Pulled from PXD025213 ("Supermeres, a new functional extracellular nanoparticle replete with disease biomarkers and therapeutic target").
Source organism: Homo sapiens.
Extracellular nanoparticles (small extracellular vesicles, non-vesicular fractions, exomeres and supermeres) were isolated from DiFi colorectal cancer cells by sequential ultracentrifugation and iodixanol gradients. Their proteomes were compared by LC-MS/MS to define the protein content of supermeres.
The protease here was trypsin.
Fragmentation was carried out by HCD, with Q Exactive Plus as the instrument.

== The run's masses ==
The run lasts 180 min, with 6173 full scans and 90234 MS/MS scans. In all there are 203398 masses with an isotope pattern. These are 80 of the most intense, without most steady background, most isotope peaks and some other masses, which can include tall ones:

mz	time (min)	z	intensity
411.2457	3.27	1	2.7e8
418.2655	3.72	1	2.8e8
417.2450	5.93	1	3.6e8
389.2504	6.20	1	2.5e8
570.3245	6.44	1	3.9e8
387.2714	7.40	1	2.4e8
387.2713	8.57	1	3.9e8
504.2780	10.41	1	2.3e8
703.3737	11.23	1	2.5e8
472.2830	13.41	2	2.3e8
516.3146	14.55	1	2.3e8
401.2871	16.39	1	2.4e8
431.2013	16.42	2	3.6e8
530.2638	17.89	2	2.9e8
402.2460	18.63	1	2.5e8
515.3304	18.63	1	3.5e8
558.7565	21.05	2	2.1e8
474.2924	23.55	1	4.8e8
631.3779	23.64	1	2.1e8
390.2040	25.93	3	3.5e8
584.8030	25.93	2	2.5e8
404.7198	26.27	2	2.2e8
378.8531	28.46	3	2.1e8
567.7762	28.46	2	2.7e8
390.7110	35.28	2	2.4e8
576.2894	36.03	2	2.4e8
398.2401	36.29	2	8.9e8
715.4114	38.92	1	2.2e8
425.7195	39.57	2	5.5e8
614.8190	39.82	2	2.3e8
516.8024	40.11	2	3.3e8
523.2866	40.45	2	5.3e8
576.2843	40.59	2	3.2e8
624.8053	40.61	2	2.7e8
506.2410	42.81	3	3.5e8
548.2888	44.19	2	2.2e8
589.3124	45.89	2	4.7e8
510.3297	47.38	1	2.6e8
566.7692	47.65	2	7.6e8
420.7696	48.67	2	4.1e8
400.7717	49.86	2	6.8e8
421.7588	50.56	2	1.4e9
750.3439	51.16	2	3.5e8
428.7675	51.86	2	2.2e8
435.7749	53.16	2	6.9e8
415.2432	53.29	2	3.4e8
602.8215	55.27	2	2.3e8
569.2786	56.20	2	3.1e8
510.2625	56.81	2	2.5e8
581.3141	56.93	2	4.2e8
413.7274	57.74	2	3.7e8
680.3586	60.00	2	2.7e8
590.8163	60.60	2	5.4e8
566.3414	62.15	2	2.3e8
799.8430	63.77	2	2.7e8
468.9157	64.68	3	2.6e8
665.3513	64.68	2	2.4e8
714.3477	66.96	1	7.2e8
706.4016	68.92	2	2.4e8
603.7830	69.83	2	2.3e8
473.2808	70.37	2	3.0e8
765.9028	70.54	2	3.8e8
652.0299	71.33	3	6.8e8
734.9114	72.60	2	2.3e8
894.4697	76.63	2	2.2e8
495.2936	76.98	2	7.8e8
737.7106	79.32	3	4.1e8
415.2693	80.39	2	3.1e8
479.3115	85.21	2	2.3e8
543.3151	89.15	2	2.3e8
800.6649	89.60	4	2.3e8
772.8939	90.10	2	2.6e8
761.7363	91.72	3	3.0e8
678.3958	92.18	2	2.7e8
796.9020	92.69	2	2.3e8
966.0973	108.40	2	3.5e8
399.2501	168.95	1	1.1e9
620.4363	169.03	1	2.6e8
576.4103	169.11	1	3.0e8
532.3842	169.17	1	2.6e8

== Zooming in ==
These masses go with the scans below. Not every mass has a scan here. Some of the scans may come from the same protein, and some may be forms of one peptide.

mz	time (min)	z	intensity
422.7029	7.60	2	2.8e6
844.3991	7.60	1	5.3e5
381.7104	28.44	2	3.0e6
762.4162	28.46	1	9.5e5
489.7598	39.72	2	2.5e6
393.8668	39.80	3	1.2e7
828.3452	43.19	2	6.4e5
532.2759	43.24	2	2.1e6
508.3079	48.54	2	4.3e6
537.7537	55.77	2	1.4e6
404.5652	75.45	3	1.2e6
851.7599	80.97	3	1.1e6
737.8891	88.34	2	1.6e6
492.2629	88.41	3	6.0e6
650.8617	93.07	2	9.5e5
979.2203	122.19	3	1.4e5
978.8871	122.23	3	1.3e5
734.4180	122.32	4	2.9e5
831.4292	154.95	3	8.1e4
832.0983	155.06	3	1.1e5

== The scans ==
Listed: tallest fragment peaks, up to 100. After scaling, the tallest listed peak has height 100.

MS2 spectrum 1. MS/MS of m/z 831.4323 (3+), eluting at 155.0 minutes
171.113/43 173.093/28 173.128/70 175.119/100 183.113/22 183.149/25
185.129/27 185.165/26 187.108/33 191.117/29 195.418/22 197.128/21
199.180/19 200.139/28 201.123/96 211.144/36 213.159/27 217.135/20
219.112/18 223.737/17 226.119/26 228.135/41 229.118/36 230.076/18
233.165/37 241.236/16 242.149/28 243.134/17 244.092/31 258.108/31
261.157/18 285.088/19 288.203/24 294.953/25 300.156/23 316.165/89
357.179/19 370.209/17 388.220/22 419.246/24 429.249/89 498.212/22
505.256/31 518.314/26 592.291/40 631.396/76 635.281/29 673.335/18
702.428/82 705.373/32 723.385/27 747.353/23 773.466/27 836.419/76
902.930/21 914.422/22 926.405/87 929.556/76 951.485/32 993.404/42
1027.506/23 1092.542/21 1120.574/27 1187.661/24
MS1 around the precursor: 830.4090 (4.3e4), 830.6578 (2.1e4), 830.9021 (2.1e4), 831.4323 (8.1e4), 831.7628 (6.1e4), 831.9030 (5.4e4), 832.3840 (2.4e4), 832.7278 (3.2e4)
Rank 1: AFPLPM[Oxidation]SFGQDVDAAVGAALVMLR
Assignment confidence: confident, 99%
Ions assigned:
y1	175.119
y2	288.203
y3	419.246
y4	518.314
y5	631.396
y6	702.428
y7	773.466
y9	929.556
b2	219.112
b3	316.165
b4	429.249
b6	673.335
a2	191.117
int(AVG)	228.135
int(AAV)	242.149
int(DAA)	258.108
int(VDAA)	357.179

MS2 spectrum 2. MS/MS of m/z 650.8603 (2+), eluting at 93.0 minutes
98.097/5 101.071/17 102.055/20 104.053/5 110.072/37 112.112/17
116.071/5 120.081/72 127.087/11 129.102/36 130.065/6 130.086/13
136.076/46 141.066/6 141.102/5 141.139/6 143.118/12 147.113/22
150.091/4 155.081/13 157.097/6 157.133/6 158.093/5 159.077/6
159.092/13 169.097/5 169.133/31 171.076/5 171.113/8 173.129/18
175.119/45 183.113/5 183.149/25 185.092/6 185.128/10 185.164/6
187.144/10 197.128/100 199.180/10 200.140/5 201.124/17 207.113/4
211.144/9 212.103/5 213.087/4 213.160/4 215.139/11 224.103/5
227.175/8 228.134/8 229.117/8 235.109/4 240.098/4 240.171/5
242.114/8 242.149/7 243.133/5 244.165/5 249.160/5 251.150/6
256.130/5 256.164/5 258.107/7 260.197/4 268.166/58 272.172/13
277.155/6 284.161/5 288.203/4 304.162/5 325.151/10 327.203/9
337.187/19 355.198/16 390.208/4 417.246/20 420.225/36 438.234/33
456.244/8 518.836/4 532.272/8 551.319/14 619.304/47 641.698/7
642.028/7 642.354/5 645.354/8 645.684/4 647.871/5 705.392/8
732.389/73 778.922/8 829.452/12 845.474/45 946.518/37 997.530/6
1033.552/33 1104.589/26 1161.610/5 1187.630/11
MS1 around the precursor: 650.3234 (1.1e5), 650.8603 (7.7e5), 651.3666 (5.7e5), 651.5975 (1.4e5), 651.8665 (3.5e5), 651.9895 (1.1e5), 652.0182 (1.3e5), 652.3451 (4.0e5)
Rank 1: [Delta:H(2)C(2)]-IGASTLLSDIER
Assignment confidence: fairly confident, 90%
Ions assigned:
y1	175.119
y2	304.162
y3	417.246
y4	532.272
y5	619.304
y6	732.389
y7	845.474
y8	946.518
y9	1033.552
y10	1104.589
y11	1161.610
b2	197.128
b3	268.166
b4	355.198
b5	456.244
y1-17	158.093
b4-18	337.187
b5-18	438.234
b6-18	551.319
a1	112.112
a2	169.133
a3	240.171
a4	327.203
int(AS-18)	141.066
int(AS)	159.077
int(LS-28)	173.129
int(LS-18)	183.113
int(TL-28)	187.144
int(LL-28)	199.180
int(LS)	201.124
int(TL)	215.139
int(LL)	227.175
int(DI)	229.117
int(IE)	243.133
imm E	102.055

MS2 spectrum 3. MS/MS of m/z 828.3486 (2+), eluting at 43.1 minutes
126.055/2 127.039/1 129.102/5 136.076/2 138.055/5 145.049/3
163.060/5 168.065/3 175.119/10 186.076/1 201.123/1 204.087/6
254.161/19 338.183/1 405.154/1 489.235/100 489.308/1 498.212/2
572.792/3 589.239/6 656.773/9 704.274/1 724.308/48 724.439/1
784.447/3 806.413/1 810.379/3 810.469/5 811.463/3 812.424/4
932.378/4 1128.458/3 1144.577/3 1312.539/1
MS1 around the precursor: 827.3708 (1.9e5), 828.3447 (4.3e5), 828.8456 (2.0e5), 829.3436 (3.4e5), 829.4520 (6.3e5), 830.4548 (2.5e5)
Rank 1: LDDPSC[Trioxidation]PRPEC[Carbamidomethyl]YR
Assignment confidence: fairly confident, 90%
Ions assigned:
y1	175.119
y2	338.183
y3	498.212
y5	724.308
y7^2+	489.235
y8	1128.458
y10	1312.539
y10^2+	656.773
b8	932.378
a2	201.123
int(PR)	254.161
int(C[Trioxidation]PR)	405.154
int(PSC[Trioxidation]PR)	589.239
imm Y	136.076

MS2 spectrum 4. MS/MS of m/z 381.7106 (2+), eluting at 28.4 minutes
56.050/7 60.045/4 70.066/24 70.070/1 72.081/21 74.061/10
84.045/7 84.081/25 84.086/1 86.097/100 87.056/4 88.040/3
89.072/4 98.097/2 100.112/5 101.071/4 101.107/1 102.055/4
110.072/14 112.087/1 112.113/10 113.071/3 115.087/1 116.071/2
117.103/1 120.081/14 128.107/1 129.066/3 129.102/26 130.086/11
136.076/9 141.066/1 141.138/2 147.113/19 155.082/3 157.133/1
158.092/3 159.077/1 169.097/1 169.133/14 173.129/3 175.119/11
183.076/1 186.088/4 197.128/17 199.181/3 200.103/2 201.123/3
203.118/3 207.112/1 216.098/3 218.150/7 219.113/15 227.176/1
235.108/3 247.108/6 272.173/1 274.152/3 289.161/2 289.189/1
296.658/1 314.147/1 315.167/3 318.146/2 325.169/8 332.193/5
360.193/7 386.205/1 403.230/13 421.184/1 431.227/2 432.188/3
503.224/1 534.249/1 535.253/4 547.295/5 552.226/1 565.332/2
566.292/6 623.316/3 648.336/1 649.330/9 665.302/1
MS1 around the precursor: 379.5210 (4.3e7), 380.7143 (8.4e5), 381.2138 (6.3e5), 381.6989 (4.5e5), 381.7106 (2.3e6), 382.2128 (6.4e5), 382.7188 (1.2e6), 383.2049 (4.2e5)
Rank 1: [Delta:H(2)C(2)]-LGYANAK
Assignment confidence: fairly confident, 85%
Close rivals: something else - doubtful, 15%
Ions assigned:
y1	147.113
y2	218.150
y3	332.193
y4	403.230
y5	566.292
y6	623.316
b2	197.128
b3	360.193
b4	431.227
y1-18	129.102
y1-17	130.086
y2-17	201.123
y3-17	315.167
y4-17	386.205
a1	112.113
a2	169.133
int(AN-28)	158.092
int(AN)	186.088
int(YA-28)	207.112
int(YA)	235.108
imm K-17	84.081
imm L/I	86.097
imm N	87.056
imm K	101.107
imm Y	136.076

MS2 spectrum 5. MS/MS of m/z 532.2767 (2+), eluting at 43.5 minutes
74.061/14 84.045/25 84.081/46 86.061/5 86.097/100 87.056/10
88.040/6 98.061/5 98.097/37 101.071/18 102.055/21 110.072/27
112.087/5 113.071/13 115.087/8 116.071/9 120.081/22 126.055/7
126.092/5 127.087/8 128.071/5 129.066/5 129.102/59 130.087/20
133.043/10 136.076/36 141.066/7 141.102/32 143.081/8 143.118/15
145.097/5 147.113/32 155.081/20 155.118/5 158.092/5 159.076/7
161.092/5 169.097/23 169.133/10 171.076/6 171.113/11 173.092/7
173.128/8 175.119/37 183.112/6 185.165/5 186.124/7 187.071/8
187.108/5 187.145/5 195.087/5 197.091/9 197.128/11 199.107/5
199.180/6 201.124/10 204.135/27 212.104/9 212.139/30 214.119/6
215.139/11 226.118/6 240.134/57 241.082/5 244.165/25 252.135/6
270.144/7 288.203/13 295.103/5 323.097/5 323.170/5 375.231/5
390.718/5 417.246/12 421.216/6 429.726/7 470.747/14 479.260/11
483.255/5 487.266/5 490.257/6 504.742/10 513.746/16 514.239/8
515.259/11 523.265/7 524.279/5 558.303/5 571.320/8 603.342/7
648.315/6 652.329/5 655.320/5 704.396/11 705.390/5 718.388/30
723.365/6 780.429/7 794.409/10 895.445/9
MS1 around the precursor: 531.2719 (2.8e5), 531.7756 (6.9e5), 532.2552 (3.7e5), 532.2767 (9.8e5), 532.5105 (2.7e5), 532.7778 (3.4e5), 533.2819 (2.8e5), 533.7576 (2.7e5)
Rank 1: [Delta:H(2)C(2)]-AATAAADFTAK
Assignment confidence: leaning, 70%
Close rivals: something else - doubtful, 30%
Ions assigned:
y1	147.113
y6	652.329
y7	723.365
y8	794.409
y9	895.445
b1	98.061
b2	169.097
b3	270.144
b6	483.255
y1-18	129.102
y1-17	130.087
y2-17	201.124
b3-18	252.135
b4-18	323.170
a2	141.102
p-18^2+	523.265
imm T	74.061
imm K-17	84.081
imm D	88.040
imm F	120.081

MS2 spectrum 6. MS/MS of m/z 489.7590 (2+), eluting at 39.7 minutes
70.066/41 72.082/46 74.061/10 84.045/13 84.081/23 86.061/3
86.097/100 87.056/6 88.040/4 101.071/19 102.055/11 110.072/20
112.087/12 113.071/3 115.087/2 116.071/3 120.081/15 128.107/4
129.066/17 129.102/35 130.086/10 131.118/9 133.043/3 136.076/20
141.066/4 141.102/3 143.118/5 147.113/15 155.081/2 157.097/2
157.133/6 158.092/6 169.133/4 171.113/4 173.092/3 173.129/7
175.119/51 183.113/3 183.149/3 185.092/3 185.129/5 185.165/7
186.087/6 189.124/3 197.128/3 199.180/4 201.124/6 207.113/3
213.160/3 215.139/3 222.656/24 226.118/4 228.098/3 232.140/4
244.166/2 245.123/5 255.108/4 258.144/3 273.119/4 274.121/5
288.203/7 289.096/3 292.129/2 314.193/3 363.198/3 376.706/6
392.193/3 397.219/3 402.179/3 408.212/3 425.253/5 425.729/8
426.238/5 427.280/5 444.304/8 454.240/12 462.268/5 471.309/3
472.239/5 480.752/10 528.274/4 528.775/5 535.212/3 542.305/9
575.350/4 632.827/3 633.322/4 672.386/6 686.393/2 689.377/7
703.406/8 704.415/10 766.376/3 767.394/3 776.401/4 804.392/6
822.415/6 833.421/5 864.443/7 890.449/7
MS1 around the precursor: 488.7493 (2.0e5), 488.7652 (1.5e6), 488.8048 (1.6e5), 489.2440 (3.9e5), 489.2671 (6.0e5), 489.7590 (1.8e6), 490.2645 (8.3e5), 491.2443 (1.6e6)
Rank 1: AGGSFDLRR
Assignment confidence: confident, 99%
Ions assigned:
y1	175.119
y3	444.304
y6^2+	397.219
y7^2+	425.729
y8^2+	454.240
b2	129.066
b3	186.087
b4	273.119
b6	535.212
b8	804.392
y2-17	314.193
y3-17	427.280
y4-17	542.305
y5-17	689.377
y6-17	776.401
y7-17	833.421
y8-17	890.449
b4-18	255.108
b5-18	402.179
a2	101.071
a3	158.092
a4	245.123
p-18^2+	480.752
int(GSF)	292.129
imm L/I	86.097
imm D	88.040
imm R-17	112.087
imm F	120.081
Another precursor seems to contribute: IC[Carbamidomethyl]QIVSTR (2+, m/z 488.77): b2 274.121, y3 363.198, y4 462.268, y5 575.350, y6 703.406

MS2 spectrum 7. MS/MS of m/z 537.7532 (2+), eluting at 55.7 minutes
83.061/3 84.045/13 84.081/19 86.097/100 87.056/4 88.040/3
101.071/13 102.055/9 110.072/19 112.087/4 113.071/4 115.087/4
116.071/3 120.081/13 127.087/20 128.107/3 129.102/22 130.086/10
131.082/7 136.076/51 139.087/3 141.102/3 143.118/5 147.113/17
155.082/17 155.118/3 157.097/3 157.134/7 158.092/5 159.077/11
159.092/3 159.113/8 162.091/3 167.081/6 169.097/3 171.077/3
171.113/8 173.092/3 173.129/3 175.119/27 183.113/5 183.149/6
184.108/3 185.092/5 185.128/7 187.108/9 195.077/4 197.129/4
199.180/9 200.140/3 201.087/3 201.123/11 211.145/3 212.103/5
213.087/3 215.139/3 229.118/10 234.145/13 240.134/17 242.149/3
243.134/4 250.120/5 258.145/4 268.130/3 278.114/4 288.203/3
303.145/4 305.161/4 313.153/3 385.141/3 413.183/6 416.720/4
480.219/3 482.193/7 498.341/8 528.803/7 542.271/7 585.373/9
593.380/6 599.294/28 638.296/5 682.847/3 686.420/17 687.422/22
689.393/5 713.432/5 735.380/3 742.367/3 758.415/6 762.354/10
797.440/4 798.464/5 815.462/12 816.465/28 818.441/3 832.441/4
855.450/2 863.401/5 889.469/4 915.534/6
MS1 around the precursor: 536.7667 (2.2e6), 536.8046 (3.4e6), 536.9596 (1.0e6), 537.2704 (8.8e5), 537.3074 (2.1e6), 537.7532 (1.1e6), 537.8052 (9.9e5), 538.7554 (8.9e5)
Rank 1: [Delta:H(2)C(2)]-QGTYGGYFR
Assignment confidence: fairly confident, 85%
Close rivals: something else - doubtful, 15%
Ions assigned:
y1	175.119
y4	542.271
y5	599.294
y6	762.354
y7	863.401
b1	155.082
b2	212.103
b3	313.153
y1-17	158.092
y2-17	305.161
b2-17	195.077
a1	127.087
a2	184.108
int(YGG)	278.114
imm Q-17	84.045
imm Q	101.071
imm R-17	112.087
imm F	120.081
imm Y	136.076

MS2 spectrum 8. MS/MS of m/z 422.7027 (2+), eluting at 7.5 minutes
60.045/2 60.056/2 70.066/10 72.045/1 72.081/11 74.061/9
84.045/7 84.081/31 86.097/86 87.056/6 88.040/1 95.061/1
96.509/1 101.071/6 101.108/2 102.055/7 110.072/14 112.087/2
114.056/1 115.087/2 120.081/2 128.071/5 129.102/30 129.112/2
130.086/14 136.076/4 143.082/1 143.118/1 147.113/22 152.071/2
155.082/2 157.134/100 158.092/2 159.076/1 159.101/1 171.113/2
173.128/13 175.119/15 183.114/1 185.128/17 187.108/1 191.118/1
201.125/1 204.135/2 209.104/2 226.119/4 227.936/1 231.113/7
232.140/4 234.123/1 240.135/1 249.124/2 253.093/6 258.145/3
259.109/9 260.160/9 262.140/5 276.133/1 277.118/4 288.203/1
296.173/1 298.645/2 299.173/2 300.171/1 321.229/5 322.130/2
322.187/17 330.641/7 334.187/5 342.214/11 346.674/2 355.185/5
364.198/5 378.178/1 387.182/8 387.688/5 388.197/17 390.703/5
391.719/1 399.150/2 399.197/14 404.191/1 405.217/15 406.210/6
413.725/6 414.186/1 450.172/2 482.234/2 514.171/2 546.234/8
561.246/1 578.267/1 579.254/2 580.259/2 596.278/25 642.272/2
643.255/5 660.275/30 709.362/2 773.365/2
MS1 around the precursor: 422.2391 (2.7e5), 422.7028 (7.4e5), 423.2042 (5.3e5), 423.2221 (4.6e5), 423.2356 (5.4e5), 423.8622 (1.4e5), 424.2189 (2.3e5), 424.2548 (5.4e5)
Rank 1: ALNM[Oxidation]HDK
Assignment confidence: confident, 99%
Ions assigned:
y1	147.113
y2	262.140
y3	399.197
y4	546.234
y5	660.275
y5^2+	330.641
y6	773.365
y6^2+	387.182
b2	185.128
b3	299.173
y1-18	129.102
y1-17	130.086
y4-64	482.234
y5-64	596.278
y5-18	642.272
y5-17	643.255
y5-64^2+	298.645
y5-17^2+	322.130
y6-64	709.362
y6-64^2+	355.185
y6-18^2+	378.178
a2	157.134
p-64^2+	390.703
p-17^2+	414.186
int(HD)	253.093
int(NM[Oxidation]HD)	514.171
imm K-17	84.081
imm L/I	86.097
imm N	87.056
imm D	88.040
imm K	101.108
imm H	110.072

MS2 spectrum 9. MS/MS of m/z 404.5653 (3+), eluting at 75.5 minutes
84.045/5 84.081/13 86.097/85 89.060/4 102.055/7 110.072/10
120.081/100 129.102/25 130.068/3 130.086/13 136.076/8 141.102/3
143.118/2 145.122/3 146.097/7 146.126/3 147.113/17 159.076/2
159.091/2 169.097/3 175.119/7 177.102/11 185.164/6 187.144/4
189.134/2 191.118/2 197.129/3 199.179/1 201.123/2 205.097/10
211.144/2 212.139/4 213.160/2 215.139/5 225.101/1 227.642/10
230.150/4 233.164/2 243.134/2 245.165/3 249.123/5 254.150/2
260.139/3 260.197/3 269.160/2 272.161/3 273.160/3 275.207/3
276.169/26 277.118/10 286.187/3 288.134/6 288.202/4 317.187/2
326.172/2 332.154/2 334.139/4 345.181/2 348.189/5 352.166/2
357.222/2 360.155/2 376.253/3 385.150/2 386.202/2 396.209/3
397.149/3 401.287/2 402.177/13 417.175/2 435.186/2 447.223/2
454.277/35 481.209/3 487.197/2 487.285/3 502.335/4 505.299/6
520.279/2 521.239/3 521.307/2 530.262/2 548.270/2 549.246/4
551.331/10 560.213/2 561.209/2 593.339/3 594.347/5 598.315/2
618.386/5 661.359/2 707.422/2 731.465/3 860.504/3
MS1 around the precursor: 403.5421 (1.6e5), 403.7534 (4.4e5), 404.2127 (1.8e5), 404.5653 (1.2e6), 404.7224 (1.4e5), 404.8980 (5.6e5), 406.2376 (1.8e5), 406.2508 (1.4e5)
Rank 1: FGFEIIETKK
Assignment confidence: fairly confident, 90%
Ions assigned:
y1	147.113
y2	275.207
y3	376.253
y4	505.299
y5	618.386
y6	731.465
y7	860.504
b2	205.097
b3	352.166
b4	481.209
y1-18	129.102
y1-17	130.086
y4-18	487.285
a2	177.102
int(TK-18)	212.139
int(EI-28)	215.139
int(TK)	230.150
int(EI)	243.134
int(FE-28)	249.123
int(FE)	277.118
int(GFE)	334.139
int(GFEI)	447.223
imm E-18	84.045
imm K-17	84.081
imm L/I	86.097
imm E	102.055
imm F	120.081

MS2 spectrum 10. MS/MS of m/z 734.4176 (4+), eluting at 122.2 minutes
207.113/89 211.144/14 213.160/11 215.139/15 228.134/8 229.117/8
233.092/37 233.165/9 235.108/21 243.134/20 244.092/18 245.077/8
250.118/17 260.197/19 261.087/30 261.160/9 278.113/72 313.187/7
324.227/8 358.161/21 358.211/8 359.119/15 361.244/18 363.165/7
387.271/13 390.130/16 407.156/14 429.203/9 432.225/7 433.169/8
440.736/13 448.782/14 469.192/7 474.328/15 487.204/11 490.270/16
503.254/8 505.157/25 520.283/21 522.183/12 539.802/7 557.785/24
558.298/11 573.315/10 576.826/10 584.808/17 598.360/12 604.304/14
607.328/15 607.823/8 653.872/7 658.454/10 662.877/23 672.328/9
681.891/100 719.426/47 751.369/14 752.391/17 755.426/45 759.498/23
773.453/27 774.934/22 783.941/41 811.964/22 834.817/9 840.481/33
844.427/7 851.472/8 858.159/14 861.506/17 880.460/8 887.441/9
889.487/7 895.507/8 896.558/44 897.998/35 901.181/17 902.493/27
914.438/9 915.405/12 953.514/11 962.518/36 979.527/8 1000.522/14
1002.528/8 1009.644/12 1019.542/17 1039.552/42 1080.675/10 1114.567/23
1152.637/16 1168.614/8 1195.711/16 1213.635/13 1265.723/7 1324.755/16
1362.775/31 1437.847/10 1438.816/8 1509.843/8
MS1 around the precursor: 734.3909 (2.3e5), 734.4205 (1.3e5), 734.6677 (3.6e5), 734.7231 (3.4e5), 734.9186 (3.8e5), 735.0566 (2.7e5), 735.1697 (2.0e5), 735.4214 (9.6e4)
Rank 1: SFQAERPALNVVIFPLLHEGLTDVIR
Assignment confidence: confident, 99%
Ions assigned:
y3	387.271
y7	773.453
y8	902.493
y9	1039.552
y9^2+	520.283
y10	1152.637
y10^2+	576.826
y11	1265.723
y12	1362.775
y12^2+	681.891
y13	1509.843
y13^2+	755.426
y14^2+	811.964
y15^2+	861.506
y23^3+	858.159
b2	235.108
b3	363.165
b8	887.441
b9	1000.522
b10	1114.567
b10^2+	557.785
b11	1213.635
a2	207.113
int(NVV)	313.187
int(PLL)	324.227
int(IFP)	358.211
Another precursor seems to contribute: YNEDLELEDAIHTAILTLK (3+, m/z 734.39): y2 260.197, b2 278.113, y3 361.244, b3 407.156, y4 474.328, b4 522.183, y6 658.454, y7 759.498, y8 896.558, y9 1009.644, y10 1080.675, y11 1195.711, y12 1324.755

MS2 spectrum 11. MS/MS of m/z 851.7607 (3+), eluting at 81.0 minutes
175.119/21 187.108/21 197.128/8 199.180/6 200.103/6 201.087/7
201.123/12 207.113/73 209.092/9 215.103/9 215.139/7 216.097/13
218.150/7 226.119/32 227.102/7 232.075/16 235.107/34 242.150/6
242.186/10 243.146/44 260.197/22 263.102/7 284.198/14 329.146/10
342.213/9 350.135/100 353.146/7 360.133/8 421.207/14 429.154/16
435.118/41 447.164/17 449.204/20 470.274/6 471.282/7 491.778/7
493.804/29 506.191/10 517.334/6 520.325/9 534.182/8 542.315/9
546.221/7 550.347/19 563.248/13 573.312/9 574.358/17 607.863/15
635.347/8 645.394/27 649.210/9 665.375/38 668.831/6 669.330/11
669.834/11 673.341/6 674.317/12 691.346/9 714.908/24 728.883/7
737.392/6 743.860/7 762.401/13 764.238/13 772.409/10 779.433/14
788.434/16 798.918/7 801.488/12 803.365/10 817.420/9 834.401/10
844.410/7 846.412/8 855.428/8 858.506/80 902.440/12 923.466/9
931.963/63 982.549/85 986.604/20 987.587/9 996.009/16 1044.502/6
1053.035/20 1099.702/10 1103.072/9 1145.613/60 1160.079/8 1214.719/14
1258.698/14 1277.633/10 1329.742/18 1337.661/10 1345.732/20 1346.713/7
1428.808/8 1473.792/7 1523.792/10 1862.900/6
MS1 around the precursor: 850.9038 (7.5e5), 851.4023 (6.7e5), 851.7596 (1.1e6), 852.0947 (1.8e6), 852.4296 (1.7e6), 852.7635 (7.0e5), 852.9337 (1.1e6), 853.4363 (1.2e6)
Rank 1: SFDVNKPGC[Trioxidation]EVDDLKGGVAGGSILK
Assignment confidence: fairly confident, 85%
Close rivals: something else - doubtful, 15%
Ions assigned:
y2	260.197
y5	517.334
y6	574.358
y7	645.394
y9	801.488
y10	858.506
y11	986.604
y11^2+	493.804
y12^2+	550.347
y13	1214.719
y13^2+	607.863
y14	1329.742
y14^2+	665.375
y15	1428.808
y15^2+	714.908
y16^2+	779.433
y19^2+	931.963
y20^2+	996.009
y21^2+	1053.035
y23^2+	1160.079
b2	235.107
b3	350.135
b4	449.204
b5	563.248
b6	691.346
y2-18	242.186
y17-17^2+	846.412
b5-17	546.221
b6-17	674.317
a2	207.113
a4	421.207
int(DV-28)	187.108
int(SI)	201.123
int(DV)	215.103
int(NK)	243.146
int(FD)	263.102
int(DVN)	329.146
int(VNK)	342.213
int(PGC[Trioxidation]E)	435.118
int(PGC[Trioxidation]EVD)	649.210

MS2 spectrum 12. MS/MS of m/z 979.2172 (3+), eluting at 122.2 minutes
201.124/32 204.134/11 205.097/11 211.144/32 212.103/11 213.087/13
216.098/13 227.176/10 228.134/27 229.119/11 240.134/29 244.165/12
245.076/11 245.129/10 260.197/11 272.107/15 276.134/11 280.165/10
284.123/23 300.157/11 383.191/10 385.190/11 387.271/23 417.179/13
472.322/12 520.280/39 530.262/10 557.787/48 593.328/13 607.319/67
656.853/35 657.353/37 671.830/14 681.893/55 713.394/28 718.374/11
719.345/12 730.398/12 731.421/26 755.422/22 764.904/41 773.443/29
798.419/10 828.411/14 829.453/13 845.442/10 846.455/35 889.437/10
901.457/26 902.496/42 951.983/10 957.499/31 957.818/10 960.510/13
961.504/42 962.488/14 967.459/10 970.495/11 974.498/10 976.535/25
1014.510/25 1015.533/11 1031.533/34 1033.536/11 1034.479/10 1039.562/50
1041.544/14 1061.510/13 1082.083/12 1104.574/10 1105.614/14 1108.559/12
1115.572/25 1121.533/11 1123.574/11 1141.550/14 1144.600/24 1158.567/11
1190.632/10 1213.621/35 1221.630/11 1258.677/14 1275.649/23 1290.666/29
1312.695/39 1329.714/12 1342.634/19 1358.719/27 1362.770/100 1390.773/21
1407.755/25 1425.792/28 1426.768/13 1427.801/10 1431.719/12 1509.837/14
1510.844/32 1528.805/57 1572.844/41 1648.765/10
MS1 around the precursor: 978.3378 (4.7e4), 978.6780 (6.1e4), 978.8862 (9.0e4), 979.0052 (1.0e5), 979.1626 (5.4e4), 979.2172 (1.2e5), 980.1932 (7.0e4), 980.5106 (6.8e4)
Rank 1: SFQAERPALNVVIFPLLHEGLTDVIR isolated at M+1
Assignment confidence: fairly confident, 90%
Ions assigned:
y3	387.271
y7	773.443
y8	902.496
y9	1039.562
y9^2+	520.280
y12	1362.770
y12^2+	681.893
y13	1509.837
y13^2+	755.422
b6	719.345
b10^2+	557.787
b11	1213.621
b11^2+	607.319
b12	1312.695
b12^2+	656.853
b13	1425.792
b13^2+	713.394
b14	1572.844
b4-17	417.179
b13-18	1407.755
int(EGL)	300.157
b12^2+ isotope	657.353
y13 isotope	1510.844

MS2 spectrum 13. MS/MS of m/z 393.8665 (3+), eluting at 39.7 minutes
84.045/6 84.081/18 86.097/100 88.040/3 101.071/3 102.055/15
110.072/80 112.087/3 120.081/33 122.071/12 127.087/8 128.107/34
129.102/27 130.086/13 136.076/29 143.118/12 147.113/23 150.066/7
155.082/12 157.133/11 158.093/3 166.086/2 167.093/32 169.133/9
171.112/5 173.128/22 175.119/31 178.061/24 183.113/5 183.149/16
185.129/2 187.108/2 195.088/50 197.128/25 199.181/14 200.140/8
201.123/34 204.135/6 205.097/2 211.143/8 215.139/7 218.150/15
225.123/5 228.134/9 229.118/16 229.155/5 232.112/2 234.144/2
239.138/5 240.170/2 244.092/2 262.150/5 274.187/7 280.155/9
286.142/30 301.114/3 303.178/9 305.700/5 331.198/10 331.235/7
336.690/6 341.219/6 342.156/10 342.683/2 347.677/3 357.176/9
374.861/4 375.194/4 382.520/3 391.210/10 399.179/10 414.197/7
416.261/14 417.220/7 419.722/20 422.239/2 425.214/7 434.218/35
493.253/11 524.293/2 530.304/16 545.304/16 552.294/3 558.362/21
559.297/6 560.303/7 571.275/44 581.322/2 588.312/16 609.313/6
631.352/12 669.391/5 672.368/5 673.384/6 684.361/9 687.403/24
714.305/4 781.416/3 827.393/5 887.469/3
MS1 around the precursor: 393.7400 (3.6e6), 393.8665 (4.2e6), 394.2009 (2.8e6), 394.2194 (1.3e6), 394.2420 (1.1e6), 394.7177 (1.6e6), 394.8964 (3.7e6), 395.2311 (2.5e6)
Rank 1: GHFGPIHC[Carbamidomethyl]VR
Assignment confidence: confident, 99%
Ions assigned:
y1	175.119
y2	274.187
y3	434.218
y4	571.275
y4^2+	286.142
y5	684.361
y5^2+	342.683
y6	781.416
y6^2+	391.210
y7^2+	419.722
y8^2+	493.253
y9^3+	374.861
b2	195.088
b3	342.156
b4	399.179
b6	609.313
y1-17	158.093
a2	167.093
a6	581.322
int(GP-28)	127.087
int(GP)	155.082
int(PI-28)	183.149
int(FG)	205.097
int(PI)	211.143
imm L/I	86.097
imm H	110.072
imm R-17	112.087
imm F	120.081
y9^3+ isotope	375.194

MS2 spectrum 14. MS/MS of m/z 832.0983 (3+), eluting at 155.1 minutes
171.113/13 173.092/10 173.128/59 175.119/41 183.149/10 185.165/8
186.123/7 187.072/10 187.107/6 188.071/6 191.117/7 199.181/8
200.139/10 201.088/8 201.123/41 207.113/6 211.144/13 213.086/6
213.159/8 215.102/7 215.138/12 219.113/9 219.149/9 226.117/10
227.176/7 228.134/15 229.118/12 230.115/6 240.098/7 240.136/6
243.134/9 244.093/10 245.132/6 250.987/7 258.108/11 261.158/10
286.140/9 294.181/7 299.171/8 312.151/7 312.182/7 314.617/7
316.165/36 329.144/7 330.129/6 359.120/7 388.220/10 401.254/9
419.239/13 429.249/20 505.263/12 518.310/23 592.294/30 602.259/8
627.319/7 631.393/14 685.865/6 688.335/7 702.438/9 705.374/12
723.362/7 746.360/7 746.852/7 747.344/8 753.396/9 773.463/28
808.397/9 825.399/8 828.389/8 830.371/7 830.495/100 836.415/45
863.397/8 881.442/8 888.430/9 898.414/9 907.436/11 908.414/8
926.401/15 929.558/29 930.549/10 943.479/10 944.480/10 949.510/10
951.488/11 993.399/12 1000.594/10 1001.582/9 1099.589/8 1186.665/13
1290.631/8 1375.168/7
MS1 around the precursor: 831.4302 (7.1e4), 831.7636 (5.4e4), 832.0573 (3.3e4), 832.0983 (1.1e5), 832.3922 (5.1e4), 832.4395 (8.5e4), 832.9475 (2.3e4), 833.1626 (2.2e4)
Rank 1: AFPLPM[Oxidation]SFGQDVDAAVGAALVMLR isolated at M+2
Assignment confidence: fairly confident, 95%
Close rivals: AFPLPM[Oxidation]SFGQ[Deamidated]DVDAAVGAALVMLR isolated at M+1 - doubtful, 5%
Ions assigned, assuming the first:
y1	175.119
y3	419.239
y4	518.310
y5	631.393
y6	702.438
y7	773.463
y8	830.495
y9	929.558
y10	1000.594
y12	1186.665
b2	219.113
b3	316.165
b4	429.249
b8	907.436
a2	191.117
a4	401.254
int(AVG)	228.134
int(DAA)	258.108
int(VDA)	286.140
int(AAVG)	299.171
int(DVD)	330.129

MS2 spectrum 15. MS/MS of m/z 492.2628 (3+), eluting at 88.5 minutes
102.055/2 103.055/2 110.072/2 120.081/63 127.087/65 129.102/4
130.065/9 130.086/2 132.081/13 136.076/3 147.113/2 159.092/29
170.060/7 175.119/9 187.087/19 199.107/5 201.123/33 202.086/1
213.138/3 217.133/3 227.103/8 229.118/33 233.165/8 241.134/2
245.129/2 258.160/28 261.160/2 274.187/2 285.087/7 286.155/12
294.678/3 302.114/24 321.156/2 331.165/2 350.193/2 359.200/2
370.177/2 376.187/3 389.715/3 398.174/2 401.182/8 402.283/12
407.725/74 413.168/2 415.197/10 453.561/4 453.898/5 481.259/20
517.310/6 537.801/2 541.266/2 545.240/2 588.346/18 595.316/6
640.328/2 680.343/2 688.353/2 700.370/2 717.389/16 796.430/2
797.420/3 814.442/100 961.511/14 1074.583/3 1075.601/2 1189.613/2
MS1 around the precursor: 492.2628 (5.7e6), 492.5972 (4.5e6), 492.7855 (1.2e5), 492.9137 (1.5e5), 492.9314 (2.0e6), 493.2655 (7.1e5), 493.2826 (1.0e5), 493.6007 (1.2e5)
Rank 1: VWDLFPEADKVR
Assignment confidence: confident, 99%
Ions assigned:
y1	175.119
y2	274.187
y3	402.283
y4	517.310
y5	588.346
y5^2+	294.678
y6	717.389
y6^2+	359.200
y7	814.442
y7^2+	407.725
y8	961.511
y8^2+	481.259
y9^2+	537.801
y10	1189.613
y10^2+	595.316
y11^2+	688.353
b2	286.155
b3	401.182
y6-18^2+	350.193
y7-18	796.430
y7-17	797.420
a2	258.160
int(PE-28)	199.107
int(DL-28)	201.123
int(FP-28)	217.133
int(PE)	227.103
int(DL)	229.118
int(LF-28)	233.165
int(FP)	245.129
int(LF)	261.160
int(WD)	302.114
int(DLF)	376.187
int(PEAD)	413.168
int(WDL)	415.197
int(PEADK)	541.266
int(PEADKV)	640.328
imm E	102.055
imm F	120.081
imm W	159.092

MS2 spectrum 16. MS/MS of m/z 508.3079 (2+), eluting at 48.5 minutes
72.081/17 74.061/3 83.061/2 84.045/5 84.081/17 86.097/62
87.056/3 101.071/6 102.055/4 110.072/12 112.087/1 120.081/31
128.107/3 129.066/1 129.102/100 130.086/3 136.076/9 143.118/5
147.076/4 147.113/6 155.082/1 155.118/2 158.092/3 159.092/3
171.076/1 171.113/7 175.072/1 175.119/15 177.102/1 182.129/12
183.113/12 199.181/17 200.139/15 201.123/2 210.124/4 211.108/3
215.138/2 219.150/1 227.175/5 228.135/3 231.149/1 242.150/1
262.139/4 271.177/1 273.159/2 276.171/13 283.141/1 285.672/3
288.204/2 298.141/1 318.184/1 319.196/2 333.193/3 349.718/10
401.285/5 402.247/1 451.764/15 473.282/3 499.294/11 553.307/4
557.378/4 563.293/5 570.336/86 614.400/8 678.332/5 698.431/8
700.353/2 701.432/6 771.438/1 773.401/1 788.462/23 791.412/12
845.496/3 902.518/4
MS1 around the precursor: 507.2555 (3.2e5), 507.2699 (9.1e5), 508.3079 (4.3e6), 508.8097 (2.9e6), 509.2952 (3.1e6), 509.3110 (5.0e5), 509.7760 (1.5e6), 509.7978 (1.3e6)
Rank 1: IGFKPAGGIR
Assignment confidence: confident, 99%
Ions assigned:
y1	175.119
y2	288.204
y4	402.247
y5	473.282
y6	570.336
y6^2+	285.672
y7	698.431
y7^2+	349.718
y8	845.496
y9	902.518
y9^2+	451.764
b2	171.113
b3	318.184
y1-17	158.092
y2-17	271.177
y6-17	553.307
a2	143.118
p-18^2+	499.294
int(AG-28)	101.071
int(AG)	129.066
int(GGI)	228.135
int(FK)	276.171
int(PAGG)	283.141
int(GFK)	333.193
imm K-17	84.081
imm L/I	86.097
imm R-17	112.087
imm F	120.081

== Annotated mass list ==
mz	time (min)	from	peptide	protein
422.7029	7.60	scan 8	ALNM[Oxidation]HDK	DERA
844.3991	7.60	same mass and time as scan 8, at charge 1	ALNM[Oxidation]HDK	DERA
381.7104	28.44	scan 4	[Delta:H(2)C(2)]-LGYANAK	EIF2S3 (or a close relative)
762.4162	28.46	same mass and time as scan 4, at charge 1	[Delta:H(2)C(2)]-LGYANAK	EIF2S3 (or a close relative)
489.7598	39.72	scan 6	AGGSFDLRR	SYNGR2
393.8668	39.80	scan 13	GHFGPIHC[Carbamidomethyl]VR	STRAP
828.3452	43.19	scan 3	LDDPSC[Trioxidation]PRPEC[Carbamidomethyl]YR	EIF2S3 (or a close relative)
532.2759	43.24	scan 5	[Delta:H(2)C(2)]-AATAAADFTAK (uncertain)	STRAP, if the peptide is right
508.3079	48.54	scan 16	IGFKPAGGIR	DERA
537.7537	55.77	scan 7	[Delta:H(2)C(2)]-QGTYGGYFR	EIF3C (or a close relative)
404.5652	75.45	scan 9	FGFEIIETKK	NAA50
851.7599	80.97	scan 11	SFDVNKPGC[Trioxidation]EVDDLKGGVAGGSILK	EIF2S3 (or a close relative)
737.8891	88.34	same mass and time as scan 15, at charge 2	VWDLFPEADKVR	EIF3C (or a close relative)
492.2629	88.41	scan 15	VWDLFPEADKVR	EIF3C (or a close relative)
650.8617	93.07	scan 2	[Delta:H(2)C(2)]-IGASTLLSDIER	DERA
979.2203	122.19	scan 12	SFQAERPALNVVIFPLLHEGLTDVIR isolated at M+1	FBXL18
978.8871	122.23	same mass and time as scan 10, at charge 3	SFQAERPALNVVIFPLLHEGLTDVIR	FBXL18
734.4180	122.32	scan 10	SFQAERPALNVVIFPLLHEGLTDVIR	FBXL18
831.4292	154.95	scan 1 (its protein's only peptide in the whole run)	AFPLPM[Oxidation]SFGQDVDAAVGAALVMLR	SHPK (rests on one peptide)
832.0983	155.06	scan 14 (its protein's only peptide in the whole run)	AFPLPM[Oxidation]SFGQDVDAAVGAALVMLR isolated at M+2	SHPK (rests on one peptide)

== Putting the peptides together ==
- Scans 2, 8 and 16: 3 peptides of Deoxyribose-phosphate aldolase (DERA, Q9Y315). These scans cover residues 86-92, 251-260 and 288-299 of its 318 residues.
- Scans 3, 4 and 11: 3 peptides of Eukaryotic translation initiation factor 2 subunit 3 (EIF2S3, P41091). These scans cover residues 81-87, 91-103 and 261-285 of its 472 residues. Each could also come from a close relative.
- Scans 7 and 15: 2 peptides of Eukaryotic translation initiation factor 3 subunit C (EIF3C, Q99613). These scans cover residues 765-776 and 878-886 of its 913 residues. Each could also come from a close relative.